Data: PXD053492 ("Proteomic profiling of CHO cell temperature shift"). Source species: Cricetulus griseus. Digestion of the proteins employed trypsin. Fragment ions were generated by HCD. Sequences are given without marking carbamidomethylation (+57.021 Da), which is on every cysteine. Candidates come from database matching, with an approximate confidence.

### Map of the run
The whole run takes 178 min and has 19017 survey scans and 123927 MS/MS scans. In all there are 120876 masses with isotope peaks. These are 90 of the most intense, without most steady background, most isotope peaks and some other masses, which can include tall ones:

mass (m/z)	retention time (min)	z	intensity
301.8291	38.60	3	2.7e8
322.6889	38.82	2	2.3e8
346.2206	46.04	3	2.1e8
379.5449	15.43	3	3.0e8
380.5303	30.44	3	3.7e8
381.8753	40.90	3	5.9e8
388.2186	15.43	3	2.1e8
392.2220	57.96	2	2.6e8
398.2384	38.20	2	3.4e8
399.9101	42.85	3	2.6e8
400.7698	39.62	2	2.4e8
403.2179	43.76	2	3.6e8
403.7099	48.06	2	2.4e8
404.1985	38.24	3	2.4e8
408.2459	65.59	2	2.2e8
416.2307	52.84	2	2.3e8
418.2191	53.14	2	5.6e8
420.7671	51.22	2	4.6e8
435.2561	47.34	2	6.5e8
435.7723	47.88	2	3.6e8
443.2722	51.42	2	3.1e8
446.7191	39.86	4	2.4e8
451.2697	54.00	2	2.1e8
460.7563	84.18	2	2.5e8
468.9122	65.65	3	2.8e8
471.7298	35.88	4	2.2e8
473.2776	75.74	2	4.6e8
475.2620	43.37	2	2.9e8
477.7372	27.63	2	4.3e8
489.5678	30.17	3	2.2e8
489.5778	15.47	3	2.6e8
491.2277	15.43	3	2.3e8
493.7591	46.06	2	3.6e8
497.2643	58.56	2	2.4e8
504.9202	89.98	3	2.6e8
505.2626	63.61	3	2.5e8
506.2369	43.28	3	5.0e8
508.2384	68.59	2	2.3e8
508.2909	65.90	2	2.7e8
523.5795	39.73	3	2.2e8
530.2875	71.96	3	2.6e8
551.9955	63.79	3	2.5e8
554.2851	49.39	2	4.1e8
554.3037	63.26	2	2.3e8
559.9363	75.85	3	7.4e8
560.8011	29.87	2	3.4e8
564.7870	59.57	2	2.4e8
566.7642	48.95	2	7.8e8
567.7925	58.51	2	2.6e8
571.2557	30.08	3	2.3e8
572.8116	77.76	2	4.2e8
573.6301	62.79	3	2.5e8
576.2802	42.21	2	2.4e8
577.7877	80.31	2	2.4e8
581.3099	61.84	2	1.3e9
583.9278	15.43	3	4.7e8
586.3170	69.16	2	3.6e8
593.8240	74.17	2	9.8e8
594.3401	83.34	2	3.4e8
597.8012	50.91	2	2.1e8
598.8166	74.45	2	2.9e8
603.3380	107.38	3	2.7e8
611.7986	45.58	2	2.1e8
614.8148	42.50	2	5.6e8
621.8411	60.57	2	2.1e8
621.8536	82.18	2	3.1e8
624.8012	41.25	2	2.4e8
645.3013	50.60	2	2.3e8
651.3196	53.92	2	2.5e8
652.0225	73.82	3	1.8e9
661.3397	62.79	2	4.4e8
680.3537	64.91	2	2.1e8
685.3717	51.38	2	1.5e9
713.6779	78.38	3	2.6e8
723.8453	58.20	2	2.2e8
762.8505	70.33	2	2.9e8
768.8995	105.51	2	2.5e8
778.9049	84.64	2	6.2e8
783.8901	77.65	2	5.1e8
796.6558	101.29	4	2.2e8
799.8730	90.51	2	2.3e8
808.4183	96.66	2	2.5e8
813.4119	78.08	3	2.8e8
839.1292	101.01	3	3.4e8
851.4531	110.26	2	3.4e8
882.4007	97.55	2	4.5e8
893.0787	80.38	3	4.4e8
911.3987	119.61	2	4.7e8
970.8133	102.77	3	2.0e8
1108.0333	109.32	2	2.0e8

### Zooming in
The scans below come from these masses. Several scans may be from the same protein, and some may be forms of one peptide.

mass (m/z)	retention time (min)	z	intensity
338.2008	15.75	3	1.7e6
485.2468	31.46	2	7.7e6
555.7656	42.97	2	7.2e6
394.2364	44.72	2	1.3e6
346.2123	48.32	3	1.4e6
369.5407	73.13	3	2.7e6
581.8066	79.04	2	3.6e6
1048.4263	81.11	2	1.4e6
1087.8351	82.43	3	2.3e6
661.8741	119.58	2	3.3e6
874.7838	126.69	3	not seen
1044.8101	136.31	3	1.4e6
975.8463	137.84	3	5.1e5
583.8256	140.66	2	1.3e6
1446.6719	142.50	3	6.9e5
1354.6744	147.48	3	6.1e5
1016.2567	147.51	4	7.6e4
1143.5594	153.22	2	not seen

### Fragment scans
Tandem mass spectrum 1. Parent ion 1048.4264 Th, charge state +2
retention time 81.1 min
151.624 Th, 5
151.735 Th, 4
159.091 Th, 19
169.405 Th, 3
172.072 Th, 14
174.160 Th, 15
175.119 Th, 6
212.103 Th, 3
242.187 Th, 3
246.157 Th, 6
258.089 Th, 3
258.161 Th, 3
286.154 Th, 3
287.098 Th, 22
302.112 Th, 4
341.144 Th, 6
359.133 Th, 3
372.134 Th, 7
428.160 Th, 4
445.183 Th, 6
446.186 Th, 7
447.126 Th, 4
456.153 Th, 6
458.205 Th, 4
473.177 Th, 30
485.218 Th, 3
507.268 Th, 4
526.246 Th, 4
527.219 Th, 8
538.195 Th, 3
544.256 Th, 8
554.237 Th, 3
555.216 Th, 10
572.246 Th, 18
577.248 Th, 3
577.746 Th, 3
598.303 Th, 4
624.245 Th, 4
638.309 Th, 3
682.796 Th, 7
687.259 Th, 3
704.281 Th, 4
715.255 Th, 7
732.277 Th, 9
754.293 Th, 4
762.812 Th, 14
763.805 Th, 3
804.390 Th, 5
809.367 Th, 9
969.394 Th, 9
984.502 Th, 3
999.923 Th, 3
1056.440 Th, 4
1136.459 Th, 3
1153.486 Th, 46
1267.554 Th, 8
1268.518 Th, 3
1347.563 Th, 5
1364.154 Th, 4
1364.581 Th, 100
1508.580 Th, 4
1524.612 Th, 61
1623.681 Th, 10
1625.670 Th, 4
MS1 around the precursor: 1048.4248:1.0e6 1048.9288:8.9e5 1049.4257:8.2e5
Labelled peaks: y1 +R 175.119; y2 +A 246.157; y4 +NF 507.268; y5 +M 638.309; y7 +GN 809.367; y8 +C 969.394; y9 +S 1056.440; y10 +P 1153.486; y10(2+) 577.248; y12 +PN 1364.581; y12(2+) 682.796; y13 +C 1524.612; y13(2+) 762.812; y14 +V 1623.681; b2 +NG 172.072; b3 +D 287.098; b4 +W 473.177; b5 +V 572.246; b6 +C 732.277; y10-17 1136.459; y12-17 1347.563; y13-17(2+) 754.293; b4-17 456.153; b5-18 554.237; b5-17 555.216; b6-17 715.255; a4 445.183; a6 704.281; internal PN 212.103; internal CP 258.089; internal WV-28 258.161; internal WV 286.154; internal DW 302.112; internal GDW 359.133; internal CPN 372.134; internal WVC 446.186; internal GDWV 458.205; immonium W 159.091; y10(2+) 13C 577.746
First choice: NGDWVCPNPSCGNMNFAR
Estimated probability: 99%

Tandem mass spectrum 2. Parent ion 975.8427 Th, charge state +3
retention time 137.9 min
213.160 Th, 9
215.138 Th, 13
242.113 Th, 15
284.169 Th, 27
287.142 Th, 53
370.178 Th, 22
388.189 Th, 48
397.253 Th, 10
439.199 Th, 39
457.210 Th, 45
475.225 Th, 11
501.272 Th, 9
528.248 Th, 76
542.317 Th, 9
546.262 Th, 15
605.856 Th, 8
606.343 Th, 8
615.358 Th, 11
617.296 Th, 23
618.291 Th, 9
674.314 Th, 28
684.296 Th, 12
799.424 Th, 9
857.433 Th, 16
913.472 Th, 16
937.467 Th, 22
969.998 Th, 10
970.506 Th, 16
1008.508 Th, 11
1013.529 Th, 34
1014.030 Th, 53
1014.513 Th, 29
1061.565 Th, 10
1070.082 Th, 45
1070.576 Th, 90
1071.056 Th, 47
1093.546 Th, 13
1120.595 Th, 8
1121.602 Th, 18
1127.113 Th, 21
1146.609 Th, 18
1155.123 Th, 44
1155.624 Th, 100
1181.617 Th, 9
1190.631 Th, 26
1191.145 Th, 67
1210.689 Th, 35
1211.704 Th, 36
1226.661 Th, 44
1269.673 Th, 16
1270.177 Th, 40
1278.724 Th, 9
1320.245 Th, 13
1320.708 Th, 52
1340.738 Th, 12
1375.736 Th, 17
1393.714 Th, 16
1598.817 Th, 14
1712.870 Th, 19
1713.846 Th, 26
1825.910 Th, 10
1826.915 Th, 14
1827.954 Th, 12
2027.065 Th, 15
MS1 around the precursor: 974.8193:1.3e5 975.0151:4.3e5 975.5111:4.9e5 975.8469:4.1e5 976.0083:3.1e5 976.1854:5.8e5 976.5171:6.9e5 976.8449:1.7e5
Labelled peaks: y2 +HK 284.169; y3 +L 397.253; y5 +FA 615.358; y10 1210.689; y10(2+) 605.856; y13(2+) +EEE 799.424; y14 +D 1712.870; y15 +L 1825.910; y15(2+) 913.472; y16(2+) +L 969.998; y17(2+) +S 1013.529; y18(2+) +I 1070.082; y20(2+) +GI 1155.123; y21(2+) +A 1190.631; y23(2+) +SA 1269.673; b2 +(ac)-MI 287.142; b3 +T 388.189; b4 +S 475.225; b5 +A 546.262; b6 +A 617.296; b7 +G 674.314; y18-17(2+) 1061.565; y20-17(2+) 1146.609; y21-18(2+) 1181.617; b3-18 370.178; b4-18 457.210; b5-18 528.248; internal IT 215.138; y16(2+) 13C 970.506; y17(2+) 13C 1014.030; y18(2+) 13C 1070.576; y20(2+) 13C 1155.624; y23(2+) 13C 1270.177; y15 13C 1826.915
First choice: (ac)-MITSAAGIISLLDEEEPQLKEFALHK
Estimated probability: 99%

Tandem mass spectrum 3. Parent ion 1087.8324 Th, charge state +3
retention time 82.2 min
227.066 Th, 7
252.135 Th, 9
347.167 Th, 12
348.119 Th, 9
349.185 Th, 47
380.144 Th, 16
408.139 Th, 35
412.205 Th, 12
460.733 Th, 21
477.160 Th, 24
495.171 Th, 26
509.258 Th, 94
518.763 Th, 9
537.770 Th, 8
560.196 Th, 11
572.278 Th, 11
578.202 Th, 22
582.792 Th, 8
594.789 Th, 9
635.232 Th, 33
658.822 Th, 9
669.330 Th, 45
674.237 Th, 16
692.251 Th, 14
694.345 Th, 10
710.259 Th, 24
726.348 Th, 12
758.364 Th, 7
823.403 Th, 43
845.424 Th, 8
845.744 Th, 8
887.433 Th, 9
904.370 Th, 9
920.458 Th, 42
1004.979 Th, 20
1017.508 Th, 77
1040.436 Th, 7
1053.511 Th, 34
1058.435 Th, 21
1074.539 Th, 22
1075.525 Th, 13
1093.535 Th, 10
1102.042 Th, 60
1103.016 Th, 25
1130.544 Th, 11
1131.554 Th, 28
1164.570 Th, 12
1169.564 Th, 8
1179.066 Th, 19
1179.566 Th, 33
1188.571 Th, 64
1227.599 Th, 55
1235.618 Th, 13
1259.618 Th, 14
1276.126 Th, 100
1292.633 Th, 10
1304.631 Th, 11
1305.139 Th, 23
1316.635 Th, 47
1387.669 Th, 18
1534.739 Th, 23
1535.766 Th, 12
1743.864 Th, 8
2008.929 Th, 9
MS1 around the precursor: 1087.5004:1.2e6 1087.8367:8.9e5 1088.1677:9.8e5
Labelled peaks: no ion series assigned
First choice: no peptide assigned

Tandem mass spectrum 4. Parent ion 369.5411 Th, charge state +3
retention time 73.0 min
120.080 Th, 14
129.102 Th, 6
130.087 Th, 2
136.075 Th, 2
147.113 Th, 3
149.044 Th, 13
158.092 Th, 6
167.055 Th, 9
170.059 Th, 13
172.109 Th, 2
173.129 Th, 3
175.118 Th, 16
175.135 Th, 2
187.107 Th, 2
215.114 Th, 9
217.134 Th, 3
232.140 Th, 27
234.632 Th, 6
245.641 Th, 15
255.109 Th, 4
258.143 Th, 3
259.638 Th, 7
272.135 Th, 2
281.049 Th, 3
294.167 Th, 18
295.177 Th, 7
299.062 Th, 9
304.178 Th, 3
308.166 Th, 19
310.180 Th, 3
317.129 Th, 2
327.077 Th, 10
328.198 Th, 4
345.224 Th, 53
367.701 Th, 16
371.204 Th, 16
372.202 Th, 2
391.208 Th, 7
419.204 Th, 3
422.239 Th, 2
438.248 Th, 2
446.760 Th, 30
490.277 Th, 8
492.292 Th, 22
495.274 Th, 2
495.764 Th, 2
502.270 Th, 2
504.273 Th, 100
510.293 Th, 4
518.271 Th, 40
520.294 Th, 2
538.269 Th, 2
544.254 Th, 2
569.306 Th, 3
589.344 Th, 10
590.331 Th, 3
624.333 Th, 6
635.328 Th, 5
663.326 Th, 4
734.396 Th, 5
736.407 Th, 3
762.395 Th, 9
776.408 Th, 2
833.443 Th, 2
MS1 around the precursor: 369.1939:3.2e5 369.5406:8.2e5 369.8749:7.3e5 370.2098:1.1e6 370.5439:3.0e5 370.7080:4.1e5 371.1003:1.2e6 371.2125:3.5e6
Labelled peaks: y1 +R 175.118; y2 +G 232.140; y3 +L 345.224; y4 +F 492.292; y5 +P 589.344; y5(2+) 295.177; y6 +F 736.407; y7(2+) +R 446.760; y8(2+) +D 504.273; b3 +VDR 371.204; b4 +F 518.271; b4(2+) 259.638; b5(2+) +P 308.166; b6 +F 762.395; y1-17 158.092; y2-17 215.114; y3-17 328.198; y8-17(2+) 495.764; a2 187.107; a4 490.277; a6 734.396; internal DR 272.135; internal RF 304.178; internal DRF 419.204; immonium F 120.080
First choice: VDRFPFLGR
Estimated probability: 99%

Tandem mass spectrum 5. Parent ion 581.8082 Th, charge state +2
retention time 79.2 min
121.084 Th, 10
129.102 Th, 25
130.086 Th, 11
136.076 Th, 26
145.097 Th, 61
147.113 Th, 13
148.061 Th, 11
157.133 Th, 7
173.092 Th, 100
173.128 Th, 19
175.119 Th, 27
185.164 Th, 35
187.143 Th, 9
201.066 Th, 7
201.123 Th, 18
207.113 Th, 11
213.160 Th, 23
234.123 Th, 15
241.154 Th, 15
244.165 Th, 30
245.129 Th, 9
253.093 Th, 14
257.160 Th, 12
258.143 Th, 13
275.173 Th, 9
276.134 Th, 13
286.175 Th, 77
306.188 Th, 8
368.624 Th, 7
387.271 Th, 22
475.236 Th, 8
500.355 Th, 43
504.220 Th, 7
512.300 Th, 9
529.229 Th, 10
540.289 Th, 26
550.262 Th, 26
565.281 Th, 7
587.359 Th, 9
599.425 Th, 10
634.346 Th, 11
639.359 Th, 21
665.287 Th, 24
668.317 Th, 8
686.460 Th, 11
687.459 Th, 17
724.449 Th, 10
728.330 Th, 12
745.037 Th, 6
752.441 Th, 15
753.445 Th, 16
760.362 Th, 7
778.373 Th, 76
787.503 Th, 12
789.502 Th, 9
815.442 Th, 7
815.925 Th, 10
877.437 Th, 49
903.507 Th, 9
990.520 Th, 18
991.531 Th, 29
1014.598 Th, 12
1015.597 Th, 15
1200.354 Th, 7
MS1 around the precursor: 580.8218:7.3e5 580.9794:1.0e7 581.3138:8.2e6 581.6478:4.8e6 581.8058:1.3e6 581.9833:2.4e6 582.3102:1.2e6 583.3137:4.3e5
Labelled peaks: y1 +K 147.113; y2 +Q 275.173; y4 +GW(diox) 550.262; y5 +D 665.287; y6 +L 778.373; y7 +V 877.437; y8 +L 990.520; b2 +TA 173.092; b3 +L 286.175; y1-18 129.102; y1-17 130.086; y2-18 257.160; y2-17 258.143; y6-18 760.362; a2 145.097
First choice: TALVLDGW(diox)QK
Estimated probability: 90%

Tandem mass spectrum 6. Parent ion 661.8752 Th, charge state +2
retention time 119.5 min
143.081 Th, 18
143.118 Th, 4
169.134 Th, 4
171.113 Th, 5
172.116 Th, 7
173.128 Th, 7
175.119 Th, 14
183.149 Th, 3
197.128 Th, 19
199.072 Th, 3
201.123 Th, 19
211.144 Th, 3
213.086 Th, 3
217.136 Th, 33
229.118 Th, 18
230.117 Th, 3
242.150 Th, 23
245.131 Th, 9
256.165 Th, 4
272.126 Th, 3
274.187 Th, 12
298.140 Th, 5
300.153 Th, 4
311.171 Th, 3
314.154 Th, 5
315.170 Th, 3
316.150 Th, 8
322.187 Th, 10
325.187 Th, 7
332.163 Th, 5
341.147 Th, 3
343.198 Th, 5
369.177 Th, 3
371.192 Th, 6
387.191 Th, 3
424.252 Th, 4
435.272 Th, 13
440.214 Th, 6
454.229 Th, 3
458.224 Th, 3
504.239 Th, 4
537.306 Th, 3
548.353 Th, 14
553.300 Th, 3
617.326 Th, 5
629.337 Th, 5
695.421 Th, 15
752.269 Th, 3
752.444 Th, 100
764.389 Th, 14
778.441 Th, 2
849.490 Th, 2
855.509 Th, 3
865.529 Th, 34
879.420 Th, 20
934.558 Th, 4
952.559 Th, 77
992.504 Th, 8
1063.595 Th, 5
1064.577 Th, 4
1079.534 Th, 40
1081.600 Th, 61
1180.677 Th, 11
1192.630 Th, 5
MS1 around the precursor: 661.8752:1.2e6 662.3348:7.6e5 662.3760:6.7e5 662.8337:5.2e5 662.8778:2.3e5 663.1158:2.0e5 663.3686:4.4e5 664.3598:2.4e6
Labelled peaks: y1 +R 175.119; y2 +F 322.187; y3 +L 435.272; y4 +I 548.353; y5 +F 695.421; y6 +G 752.444; y7 +L 865.529; y8 +S 952.559; y9 +E 1081.600; y10 +V 1180.677; b2 +AA 143.081; b3 +V 242.150; b4 +E 371.192; b5 +S 458.224; y8-18 934.558; y9-18 1063.595; y9-17 1064.577; b5-18 440.214; b6-18 553.300; a4 343.198; internal AV-28 143.118; internal AV 171.113; internal SL-28 173.128; internal SL 201.123; internal VE 229.118; internal VES-18 298.140; internal AVE 300.153; internal VES 316.150
First choice: AAVESLGFILFR
Estimated probability: 99%
Likely co-fragmented peptide: MLSLDFLDDVR, 2+, precursor 662.33. Ions: b2 245.131; y2 274.187; b3 332.163; y4 504.239; y5 617.326; y6 764.389; y7 879.420; y8 992.504; y9 1079.534

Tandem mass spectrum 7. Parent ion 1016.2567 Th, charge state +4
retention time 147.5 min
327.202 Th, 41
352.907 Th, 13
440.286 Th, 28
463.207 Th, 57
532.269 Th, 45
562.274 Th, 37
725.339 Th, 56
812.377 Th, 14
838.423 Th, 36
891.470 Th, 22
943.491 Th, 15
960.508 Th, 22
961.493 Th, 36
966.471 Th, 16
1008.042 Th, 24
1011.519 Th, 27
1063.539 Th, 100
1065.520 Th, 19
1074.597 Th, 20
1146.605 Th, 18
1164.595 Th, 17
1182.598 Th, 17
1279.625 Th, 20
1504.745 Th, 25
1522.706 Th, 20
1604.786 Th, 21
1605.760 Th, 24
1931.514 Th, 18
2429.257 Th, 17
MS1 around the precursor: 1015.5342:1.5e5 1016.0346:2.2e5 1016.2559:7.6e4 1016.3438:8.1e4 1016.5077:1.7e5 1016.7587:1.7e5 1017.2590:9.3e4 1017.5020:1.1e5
Labelled peaks: y4 463.207; y5 +V 562.274; y6 +Y 725.339; y7 +L 838.423; y8 +Q 966.471; y9 +P 1063.539; y9(2+) 532.269; y10 +T 1164.595; y11 +D 1279.625; y13 +NE 1522.706; b3 +NLV 327.202; b4 +L 440.286; b9 1011.519
First choice: NLVLVDELDSLSPILFCQIADLANEDTPQLYVACGR
Estimated probability: 90%

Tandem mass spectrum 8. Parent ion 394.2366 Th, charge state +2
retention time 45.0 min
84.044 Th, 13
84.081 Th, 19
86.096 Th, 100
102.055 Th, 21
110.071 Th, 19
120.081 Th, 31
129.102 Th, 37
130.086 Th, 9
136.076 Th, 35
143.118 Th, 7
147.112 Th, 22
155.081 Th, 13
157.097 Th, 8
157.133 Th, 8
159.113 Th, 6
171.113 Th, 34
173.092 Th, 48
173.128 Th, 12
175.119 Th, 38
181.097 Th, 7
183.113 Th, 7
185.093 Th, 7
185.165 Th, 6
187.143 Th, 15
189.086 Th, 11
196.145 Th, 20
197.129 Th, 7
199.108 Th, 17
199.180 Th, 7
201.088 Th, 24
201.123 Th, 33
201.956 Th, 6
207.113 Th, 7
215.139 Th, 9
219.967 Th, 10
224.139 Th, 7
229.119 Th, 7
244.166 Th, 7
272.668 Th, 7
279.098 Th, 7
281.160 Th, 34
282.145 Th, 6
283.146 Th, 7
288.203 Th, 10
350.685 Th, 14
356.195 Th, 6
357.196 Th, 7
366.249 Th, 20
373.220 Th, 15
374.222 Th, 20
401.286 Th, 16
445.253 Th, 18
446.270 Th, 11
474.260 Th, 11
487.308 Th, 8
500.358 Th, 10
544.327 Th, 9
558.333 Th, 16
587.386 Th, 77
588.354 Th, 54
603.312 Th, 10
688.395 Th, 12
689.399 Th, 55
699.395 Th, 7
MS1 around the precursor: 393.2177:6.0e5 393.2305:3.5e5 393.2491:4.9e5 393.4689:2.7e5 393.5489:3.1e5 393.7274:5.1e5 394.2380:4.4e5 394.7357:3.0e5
Labelled peaks: y1 +R 175.119; y2 +L 288.203; y3 +L 401.286; y4 +V 500.358; y5 +S 587.386; b2 +AE 201.088; y6-17 699.395; a2 173.092; immonium E-18 84.044; immonium L/I 86.096; immonium E 102.055
First choice: AESVLLR
Estimated probability: 95%

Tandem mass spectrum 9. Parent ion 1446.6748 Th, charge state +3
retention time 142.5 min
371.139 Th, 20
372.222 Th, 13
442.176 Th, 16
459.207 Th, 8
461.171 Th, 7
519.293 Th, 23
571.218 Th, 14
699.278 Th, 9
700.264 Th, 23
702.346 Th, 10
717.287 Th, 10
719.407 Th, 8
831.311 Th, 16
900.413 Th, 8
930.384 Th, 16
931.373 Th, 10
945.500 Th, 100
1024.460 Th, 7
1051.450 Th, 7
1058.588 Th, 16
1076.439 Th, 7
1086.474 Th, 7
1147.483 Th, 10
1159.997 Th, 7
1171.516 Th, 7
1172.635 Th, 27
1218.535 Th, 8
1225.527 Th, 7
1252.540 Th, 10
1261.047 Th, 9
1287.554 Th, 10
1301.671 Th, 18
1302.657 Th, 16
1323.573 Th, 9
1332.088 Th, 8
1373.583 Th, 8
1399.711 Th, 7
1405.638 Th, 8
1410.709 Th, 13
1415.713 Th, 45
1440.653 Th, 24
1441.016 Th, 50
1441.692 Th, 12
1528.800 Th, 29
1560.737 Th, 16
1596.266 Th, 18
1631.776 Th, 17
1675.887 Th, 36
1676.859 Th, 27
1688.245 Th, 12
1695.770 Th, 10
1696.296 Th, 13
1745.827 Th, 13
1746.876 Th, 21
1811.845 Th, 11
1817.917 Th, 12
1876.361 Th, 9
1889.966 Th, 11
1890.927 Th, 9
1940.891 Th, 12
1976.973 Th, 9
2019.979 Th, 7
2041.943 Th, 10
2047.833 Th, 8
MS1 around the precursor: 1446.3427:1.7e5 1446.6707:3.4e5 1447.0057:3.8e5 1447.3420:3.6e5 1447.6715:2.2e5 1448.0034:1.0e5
Labelled peaks: no ion series assigned
First choice: no peptide assigned

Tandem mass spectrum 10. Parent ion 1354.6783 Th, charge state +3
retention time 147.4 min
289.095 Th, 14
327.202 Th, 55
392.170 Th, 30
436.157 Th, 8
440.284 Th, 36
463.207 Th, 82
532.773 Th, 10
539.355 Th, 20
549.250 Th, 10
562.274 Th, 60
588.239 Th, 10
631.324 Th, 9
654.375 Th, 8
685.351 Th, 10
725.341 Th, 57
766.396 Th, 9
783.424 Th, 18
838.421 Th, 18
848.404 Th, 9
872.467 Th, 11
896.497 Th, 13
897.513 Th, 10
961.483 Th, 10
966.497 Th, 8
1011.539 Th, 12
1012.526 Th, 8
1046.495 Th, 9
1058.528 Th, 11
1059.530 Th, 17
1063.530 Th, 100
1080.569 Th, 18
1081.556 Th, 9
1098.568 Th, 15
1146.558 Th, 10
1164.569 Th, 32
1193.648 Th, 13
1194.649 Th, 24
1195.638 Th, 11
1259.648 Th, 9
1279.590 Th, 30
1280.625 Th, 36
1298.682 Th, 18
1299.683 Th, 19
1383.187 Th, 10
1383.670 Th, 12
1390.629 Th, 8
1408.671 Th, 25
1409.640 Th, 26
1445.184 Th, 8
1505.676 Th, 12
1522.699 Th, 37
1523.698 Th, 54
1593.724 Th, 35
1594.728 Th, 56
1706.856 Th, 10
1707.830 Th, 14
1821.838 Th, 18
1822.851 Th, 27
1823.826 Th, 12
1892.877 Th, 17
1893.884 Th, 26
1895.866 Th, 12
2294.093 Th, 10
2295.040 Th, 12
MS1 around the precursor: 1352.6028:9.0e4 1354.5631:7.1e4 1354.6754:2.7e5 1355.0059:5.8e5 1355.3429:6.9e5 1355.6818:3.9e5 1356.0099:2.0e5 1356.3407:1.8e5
Same neutral mass as scan 7, in a different charge state and at about the same time. Recurring here: that scan's b9, y4, y5, y6, y7, y9, y10 and y13.
Labelled peaks: y3 +CGR 392.170; y4 +A 463.207; y5 +V 562.274; y6 +Y 725.341; y7 +L 838.421; y8 +Q 966.497; y9 +P 1063.530; y10 +T 1164.569; y11 +D 1279.590; y12 +E 1408.671; y13 +N 1522.699; y14 +A 1593.724; y16 +DL 1821.838; y17 +A 1892.877; y20 +CQI 2294.093; b3 +NLV 327.202; b4 +L 440.284; b5 +V 539.355; b6 +D 654.375; b7 +E 783.424; b8 +L 896.497; b9 +D 1011.539; b10 +S 1098.568; b12 +LS 1298.682; y9-17 1046.495; y10-18 1146.558; y12-18 1390.629; y13-17 1505.676; y19-18(2+) 1058.528; b7-17 766.396; b10-18 1080.569; b10-17 1081.556; b11-18 1193.648; internal CQ 289.095; internal LFCQ 549.250; internal PILFC 631.324; b12 13C 1299.683; y13 13C 1523.698; y14 13C 1594.728; y16 13C 1822.851; y17 13C 1893.884
First choice: NLVLVDELDSLSPILFCQIADLANEDTPQLYVACGR
Estimated probability: 99%

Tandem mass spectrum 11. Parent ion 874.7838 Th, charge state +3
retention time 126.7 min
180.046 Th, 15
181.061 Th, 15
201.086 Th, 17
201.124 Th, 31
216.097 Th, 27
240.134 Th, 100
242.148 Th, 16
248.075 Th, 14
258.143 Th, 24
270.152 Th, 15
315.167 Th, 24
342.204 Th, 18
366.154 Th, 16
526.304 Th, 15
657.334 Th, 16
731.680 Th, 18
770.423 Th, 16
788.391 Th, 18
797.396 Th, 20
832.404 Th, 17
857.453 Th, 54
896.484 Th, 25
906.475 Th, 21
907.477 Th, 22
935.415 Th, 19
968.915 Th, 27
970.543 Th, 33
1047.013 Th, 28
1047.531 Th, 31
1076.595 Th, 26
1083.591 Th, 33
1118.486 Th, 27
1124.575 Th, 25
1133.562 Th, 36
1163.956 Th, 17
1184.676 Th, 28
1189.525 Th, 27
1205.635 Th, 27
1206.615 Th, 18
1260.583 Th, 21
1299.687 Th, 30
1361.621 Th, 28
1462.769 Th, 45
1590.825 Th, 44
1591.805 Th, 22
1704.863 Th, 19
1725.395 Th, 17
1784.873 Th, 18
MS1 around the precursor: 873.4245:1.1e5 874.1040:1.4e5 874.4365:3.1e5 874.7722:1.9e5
Labelled peaks: y4 526.304; y5 +M 657.334; y6 +L 770.423; y7 +S 857.453; y8 +I 970.543; y10 +TL 1184.676; y11 +D 1299.687; y12 +Y 1462.769; y13 +Q(deam) 1591.805; y14 +L 1704.863; y19(2+) 1047.531; y21(2+) +TA 1133.562; b3 +ASV 258.143; y21-18(2+) 1124.575; b3-18 240.134; internal VT 201.124; internal GSA 216.097
First choice: ASVVTASSGSALQ(deam)YDTLISLMEHLK
Estimated probability: 90%

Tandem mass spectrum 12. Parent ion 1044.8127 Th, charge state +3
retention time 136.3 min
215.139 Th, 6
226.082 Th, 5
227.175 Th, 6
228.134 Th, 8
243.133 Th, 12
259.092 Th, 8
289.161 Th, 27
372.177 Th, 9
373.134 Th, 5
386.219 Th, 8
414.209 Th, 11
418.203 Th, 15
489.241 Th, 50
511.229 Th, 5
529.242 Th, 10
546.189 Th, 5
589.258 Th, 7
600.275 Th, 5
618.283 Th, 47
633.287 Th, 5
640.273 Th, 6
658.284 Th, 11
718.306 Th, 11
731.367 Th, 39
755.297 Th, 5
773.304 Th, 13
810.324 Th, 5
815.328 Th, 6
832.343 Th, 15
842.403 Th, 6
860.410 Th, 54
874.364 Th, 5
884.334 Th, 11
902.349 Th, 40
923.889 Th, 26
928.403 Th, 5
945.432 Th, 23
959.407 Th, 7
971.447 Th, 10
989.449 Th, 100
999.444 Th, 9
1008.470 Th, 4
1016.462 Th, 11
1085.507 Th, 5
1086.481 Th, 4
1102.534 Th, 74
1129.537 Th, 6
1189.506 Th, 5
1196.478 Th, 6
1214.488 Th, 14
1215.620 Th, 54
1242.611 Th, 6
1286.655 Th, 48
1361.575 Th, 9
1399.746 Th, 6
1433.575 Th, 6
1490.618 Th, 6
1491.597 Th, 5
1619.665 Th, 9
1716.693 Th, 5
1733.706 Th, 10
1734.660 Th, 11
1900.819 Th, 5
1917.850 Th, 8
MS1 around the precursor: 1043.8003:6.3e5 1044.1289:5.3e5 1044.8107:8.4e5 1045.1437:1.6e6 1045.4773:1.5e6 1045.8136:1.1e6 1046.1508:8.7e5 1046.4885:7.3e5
Labelled peaks: y2 +NR 289.161; y3 +E 418.203; y4 +A 489.241; y5 +E 618.283; y6 +I 731.367; y7 +E 860.410; y8 +E 989.449; y9 +L 1102.534; y10 +L 1215.620; y11 +A 1286.655; y12 +L 1399.746; b3 +GGL 228.134; b4 +W 414.209; b5 +D 529.242; b6 +E 658.284; b7 +D 773.304; b8 +E 902.349; b11 +PSQ 1214.488; b12 +F 1361.575; b13 +E 1490.618; b14 +E 1619.665; b15 +N 1733.706; y5-18 600.275; y7-18 842.403; y8-18 971.447; y9-17 1085.507; b5-18 511.229; b6-18 640.273; b7-18 755.297; b8-18 884.334; b11-18 1196.478; b15-17 1716.693; b17-17 1900.819; a4 386.219; internal LE-28 215.139; internal LL 227.175; internal LE 243.133; internal EE 259.092; internal LEE 372.177; internal EEN 373.134; internal PSQFE 589.258; internal PSQFEE 718.306
First choice: GGLWDEDEPSQFEENLALLEEIEAENR
Estimated probability: 99%

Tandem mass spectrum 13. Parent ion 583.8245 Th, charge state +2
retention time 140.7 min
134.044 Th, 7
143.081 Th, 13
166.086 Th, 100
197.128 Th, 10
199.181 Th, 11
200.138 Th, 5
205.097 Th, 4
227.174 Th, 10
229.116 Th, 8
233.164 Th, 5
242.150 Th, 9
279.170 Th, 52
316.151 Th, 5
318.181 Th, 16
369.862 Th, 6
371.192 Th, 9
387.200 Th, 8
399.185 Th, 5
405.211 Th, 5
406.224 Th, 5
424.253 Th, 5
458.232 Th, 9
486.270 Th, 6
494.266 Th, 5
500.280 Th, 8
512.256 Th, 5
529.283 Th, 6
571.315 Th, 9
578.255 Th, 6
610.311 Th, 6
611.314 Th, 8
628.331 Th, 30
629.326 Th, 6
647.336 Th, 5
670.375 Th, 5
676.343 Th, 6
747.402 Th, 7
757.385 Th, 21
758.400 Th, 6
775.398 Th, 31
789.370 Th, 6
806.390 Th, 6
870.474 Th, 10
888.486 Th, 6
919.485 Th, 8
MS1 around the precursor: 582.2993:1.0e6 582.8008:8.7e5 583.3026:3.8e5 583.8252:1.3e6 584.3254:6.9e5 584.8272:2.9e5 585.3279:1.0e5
Against scan 6, the neutral mass is about 156.10 Da lighter. Shared peaks include scan 6's b2, b3 and b4. Moved by the same mass: that scan's y2 to 166.086 (y1 here), y3 to 279.170 (y2 here).
Labelled peaks: y1 +F 166.086; y2 +L 279.170; b2 +AA 143.081; b3 +V 242.150; b4 +E 371.192; b6 +SL 571.315; b7 +G 628.331; b8 +F 775.398; b9 +I 888.486; b8-18 757.385; b9-18 870.474; a8 747.402; internal IL-28 199.181; internal GF 205.097; internal IL 227.174; internal VE 229.116; internal VES 316.151; internal LGF 318.181; internal SLGF 405.211
First choice: AAVESLGFILF
Estimated probability: 99%

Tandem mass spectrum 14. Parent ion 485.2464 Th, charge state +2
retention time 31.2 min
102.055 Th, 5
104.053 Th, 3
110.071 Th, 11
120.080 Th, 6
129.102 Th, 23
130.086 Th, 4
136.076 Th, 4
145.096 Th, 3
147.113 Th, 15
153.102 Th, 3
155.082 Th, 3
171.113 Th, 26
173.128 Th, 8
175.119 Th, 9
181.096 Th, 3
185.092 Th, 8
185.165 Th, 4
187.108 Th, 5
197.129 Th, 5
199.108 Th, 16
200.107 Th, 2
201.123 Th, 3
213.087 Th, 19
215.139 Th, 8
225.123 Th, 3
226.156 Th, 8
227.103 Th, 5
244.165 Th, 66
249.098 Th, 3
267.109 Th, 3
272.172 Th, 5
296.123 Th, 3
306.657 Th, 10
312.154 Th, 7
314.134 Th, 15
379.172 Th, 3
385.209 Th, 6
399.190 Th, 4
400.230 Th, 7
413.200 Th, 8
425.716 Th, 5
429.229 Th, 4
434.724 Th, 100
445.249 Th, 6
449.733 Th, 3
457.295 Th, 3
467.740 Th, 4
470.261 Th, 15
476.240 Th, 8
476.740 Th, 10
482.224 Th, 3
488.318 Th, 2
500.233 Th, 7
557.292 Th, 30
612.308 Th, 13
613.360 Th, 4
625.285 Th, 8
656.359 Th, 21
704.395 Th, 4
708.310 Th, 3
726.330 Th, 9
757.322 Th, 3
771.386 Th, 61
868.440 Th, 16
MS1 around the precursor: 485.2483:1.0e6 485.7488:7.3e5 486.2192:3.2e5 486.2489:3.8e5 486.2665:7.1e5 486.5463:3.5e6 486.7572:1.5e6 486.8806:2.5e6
Labelled peaks: y1 +K 147.113; y2 +P 244.165; y4 +PE 470.261; y5 +S 557.292; y6 +V 656.359; y7 +D 771.386; y8 +P 868.440; y8(2+) 434.724; b2 +TP 199.108; b3 +D 314.134; b4 +V 413.200; b5 +S 500.233; b7 +PE 726.330; y1-18 129.102; y1-17 130.086; y2-18 226.156; y8-18(2+) 425.716; b2-18 181.096; b3-18 296.123; b5-18 482.224; a2 171.113; a4 385.209; prec-18(2+) 476.240; internal SP 185.092; internal VS 187.108; internal PD 213.087; internal PE 227.103; internal PDV 312.154; internal PDVS 399.190; internal PDVSPE 625.285; immonium E 102.055
First choice: TPDVSPEPK
Estimated probability: 99%

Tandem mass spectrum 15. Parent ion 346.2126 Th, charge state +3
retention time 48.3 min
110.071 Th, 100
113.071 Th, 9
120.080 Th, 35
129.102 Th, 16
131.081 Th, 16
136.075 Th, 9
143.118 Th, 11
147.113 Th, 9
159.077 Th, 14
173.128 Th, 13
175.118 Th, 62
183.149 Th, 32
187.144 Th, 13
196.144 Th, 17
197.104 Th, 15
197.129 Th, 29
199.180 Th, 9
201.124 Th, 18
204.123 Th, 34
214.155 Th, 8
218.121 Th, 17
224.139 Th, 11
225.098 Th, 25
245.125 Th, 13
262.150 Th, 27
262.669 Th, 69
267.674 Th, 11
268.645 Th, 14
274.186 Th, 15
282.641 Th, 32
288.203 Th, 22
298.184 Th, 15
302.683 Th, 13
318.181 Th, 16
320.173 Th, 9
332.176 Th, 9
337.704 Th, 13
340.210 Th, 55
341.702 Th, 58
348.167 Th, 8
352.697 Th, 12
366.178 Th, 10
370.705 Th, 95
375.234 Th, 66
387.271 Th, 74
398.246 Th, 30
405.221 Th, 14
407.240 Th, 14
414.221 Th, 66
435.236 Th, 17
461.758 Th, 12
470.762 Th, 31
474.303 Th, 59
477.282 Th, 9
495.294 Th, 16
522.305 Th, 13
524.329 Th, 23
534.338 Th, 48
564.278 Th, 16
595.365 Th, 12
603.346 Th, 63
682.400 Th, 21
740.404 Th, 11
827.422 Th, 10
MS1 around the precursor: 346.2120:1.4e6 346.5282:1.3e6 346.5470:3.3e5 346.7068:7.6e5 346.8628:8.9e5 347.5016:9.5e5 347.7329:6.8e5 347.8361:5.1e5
Labelled peaks: y1 +R 175.118; y2 +L 288.203; y3 +V 387.271; y4 +H 524.329; y4(2+) 262.669; y5 +A 595.365; y5(2+) 298.184; y6 +S 682.400; y6(2+) 341.702; y7(2+) +I 398.246; b2-18 224.139; b5-18 495.294; a2 214.155; prec-18(3+) 340.210; immonium H 110.071
First choice: QLISAHVLR
Estimated probability: 99%

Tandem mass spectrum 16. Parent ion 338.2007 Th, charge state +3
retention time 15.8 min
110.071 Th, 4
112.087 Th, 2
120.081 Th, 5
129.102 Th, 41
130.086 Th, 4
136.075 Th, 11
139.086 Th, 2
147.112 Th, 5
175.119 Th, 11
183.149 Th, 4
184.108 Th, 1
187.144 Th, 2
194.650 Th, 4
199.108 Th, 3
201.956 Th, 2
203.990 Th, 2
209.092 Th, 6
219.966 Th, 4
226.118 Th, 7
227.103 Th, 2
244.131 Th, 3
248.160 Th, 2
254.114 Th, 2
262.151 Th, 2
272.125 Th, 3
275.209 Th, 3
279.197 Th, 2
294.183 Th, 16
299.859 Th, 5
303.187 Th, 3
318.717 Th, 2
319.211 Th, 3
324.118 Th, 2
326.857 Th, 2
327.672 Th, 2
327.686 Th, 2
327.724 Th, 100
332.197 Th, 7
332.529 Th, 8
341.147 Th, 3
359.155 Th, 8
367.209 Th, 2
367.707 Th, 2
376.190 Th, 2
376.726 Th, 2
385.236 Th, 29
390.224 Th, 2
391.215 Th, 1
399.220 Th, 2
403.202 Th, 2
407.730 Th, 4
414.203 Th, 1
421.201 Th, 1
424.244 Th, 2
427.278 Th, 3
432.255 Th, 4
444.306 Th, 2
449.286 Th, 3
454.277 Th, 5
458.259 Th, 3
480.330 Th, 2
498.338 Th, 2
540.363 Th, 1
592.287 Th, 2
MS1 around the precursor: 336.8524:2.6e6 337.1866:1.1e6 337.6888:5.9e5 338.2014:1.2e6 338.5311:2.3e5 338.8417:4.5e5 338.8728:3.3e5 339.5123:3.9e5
Labelled peaks: y1 +R 175.119; y3 +LR 444.306; y4(2+) +I 279.197; y5(2+) +P 327.724; y6(2+) +D 385.236; y7(2+) +K 449.286; y7(3+) 299.859; b2 +DK 244.131; b3 +D 359.155; y3-17 427.278; y4-17 540.363; y5-17(2+) 319.211; y6-17(2+) 376.726; b2-18 226.118; b2-17 227.103; b3-18 341.147; prec-18(3+) 332.197; prec-17(3+) 332.529; internal PILR 480.330; immonium R-17 112.087
First choice: DKDPILRR
Estimated probability: 99%

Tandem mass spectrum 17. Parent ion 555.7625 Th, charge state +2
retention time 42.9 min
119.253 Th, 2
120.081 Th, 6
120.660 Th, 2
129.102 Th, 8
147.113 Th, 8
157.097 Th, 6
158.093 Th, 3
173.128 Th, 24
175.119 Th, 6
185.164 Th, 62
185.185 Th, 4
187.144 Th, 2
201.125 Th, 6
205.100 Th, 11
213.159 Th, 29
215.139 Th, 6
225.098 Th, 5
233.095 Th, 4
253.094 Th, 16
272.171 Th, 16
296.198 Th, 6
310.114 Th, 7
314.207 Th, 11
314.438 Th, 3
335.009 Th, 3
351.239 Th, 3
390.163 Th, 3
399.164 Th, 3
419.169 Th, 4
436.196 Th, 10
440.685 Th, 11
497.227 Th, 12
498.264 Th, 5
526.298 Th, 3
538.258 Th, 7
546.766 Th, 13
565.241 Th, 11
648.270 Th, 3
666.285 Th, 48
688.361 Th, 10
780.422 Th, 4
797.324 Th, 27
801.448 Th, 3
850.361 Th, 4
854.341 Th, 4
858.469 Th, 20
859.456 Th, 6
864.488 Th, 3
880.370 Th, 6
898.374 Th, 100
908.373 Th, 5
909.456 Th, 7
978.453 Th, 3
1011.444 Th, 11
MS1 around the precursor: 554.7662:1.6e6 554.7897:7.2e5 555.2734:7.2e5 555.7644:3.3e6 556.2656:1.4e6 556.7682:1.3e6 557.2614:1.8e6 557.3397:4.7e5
Labelled peaks: y1 +R 175.119; y3 +TC 436.196; y4 +E 565.241; y5 +T 666.285; y6 +M 797.324; y6(2+) 399.164; y7 +T 898.374; y8 +L 1011.444; b2 +VL 213.159; b3 +T 314.207; y1-17 158.093; y3-17 419.169; y5-18 648.270; y6-18(2+) 390.163; y7-18 880.370; y7-18(2+) 440.685; y8-18(2+) 497.227; b3-18 296.198; a2 185.164; prec-18(2+) 546.766; internal LT-28 187.144; internal TM-28 205.100; internal LT 215.139; internal TM 233.095
First choice: VLTMTETCR
Estimated probability: 90%

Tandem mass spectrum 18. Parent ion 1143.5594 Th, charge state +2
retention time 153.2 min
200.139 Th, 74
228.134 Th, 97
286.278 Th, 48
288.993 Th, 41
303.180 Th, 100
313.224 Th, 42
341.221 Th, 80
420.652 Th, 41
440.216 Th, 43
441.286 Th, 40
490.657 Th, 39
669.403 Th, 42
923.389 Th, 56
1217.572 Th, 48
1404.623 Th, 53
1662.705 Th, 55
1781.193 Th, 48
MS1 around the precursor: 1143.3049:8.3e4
Labelled peaks: no ion series assigned
First choice: not identified

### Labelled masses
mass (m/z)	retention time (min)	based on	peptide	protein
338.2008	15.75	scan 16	DKDPILRR	26S proteasome non-ATPase regulatory subunit 1 (A0A8C2MWM2)
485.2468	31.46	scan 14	TPDVSPEPK	26S proteasome non-ATPase regulatory subunit 1 (A0A8C2MWM2)
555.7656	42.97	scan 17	VLTMTETCR	26S proteasome non-ATPase regulatory subunit 1 (A0A8C2MWM2)
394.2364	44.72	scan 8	AESVLLR	Pold1
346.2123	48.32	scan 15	QLISAHVLR	Ubr4
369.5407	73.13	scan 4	VDRFPFLGR	Pold1
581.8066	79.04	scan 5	TALVLDGW(diox)QK	Cd63
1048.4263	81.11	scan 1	NGDWVCPNPSCGNMNFAR	TATA-binding protein-associated factor 2N-like protein (A0A061I2P9)
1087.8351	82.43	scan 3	not assigned	-
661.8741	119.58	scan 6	AAVESLGFILFR	26S proteasome non-ATPase regulatory subunit 1 (A0A8C2MWM2)
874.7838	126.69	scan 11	ASVVTASSGSALQ(deam)YDTLISLMEHLK	Ubr4
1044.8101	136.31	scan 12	GGLWDEDEPSQFEENLALLEEIEAENR	Pold1
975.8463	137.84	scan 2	(ac)-MITSAAGIISLLDEEEPQLKEFALHK	26S proteasome non-ATPase regulatory subunit 1 (A0A8C2MWM2)
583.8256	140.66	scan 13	AAVESLGFILF	26S proteasome non-ATPase regulatory subunit 1 (A0A8C2MWM2)
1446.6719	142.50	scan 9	not assigned	-
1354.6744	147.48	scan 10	NLVLVDELDSLSPILFCQIADLANEDTPQLYVACGR	Sf3b3
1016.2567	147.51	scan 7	NLVLVDELDSLSPILFCQIADLANEDTPQLYVACGR	Sf3b3
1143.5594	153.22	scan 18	not assigned	-

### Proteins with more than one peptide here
- Scans 2, 6, 13, 14, 16 and 17: 6 peptides of 26S proteasome non-ATPase regulatory subunit 1 (LOC100760261, A0A8C2MWM2). These scans cover residues 1-26, 311-319, 573-580, 617-628 and 891-899 of its 953 residues.
- Scans 4, 8 and 12: 3 peptides of DNA polymerase (Pold1, A0A8C2LHP4). These scans cover residues 20-46, 411-419 and 975-981 of its 1103 residues.
- Scans 11 and 15: 2 peptides of E3 ubiquitin-protein ligase UBR4 isoform X2 (Ubr4, A0A9J7FF48). These scans cover residues 1886-1894 and 3291-3315 of its 5233 residues.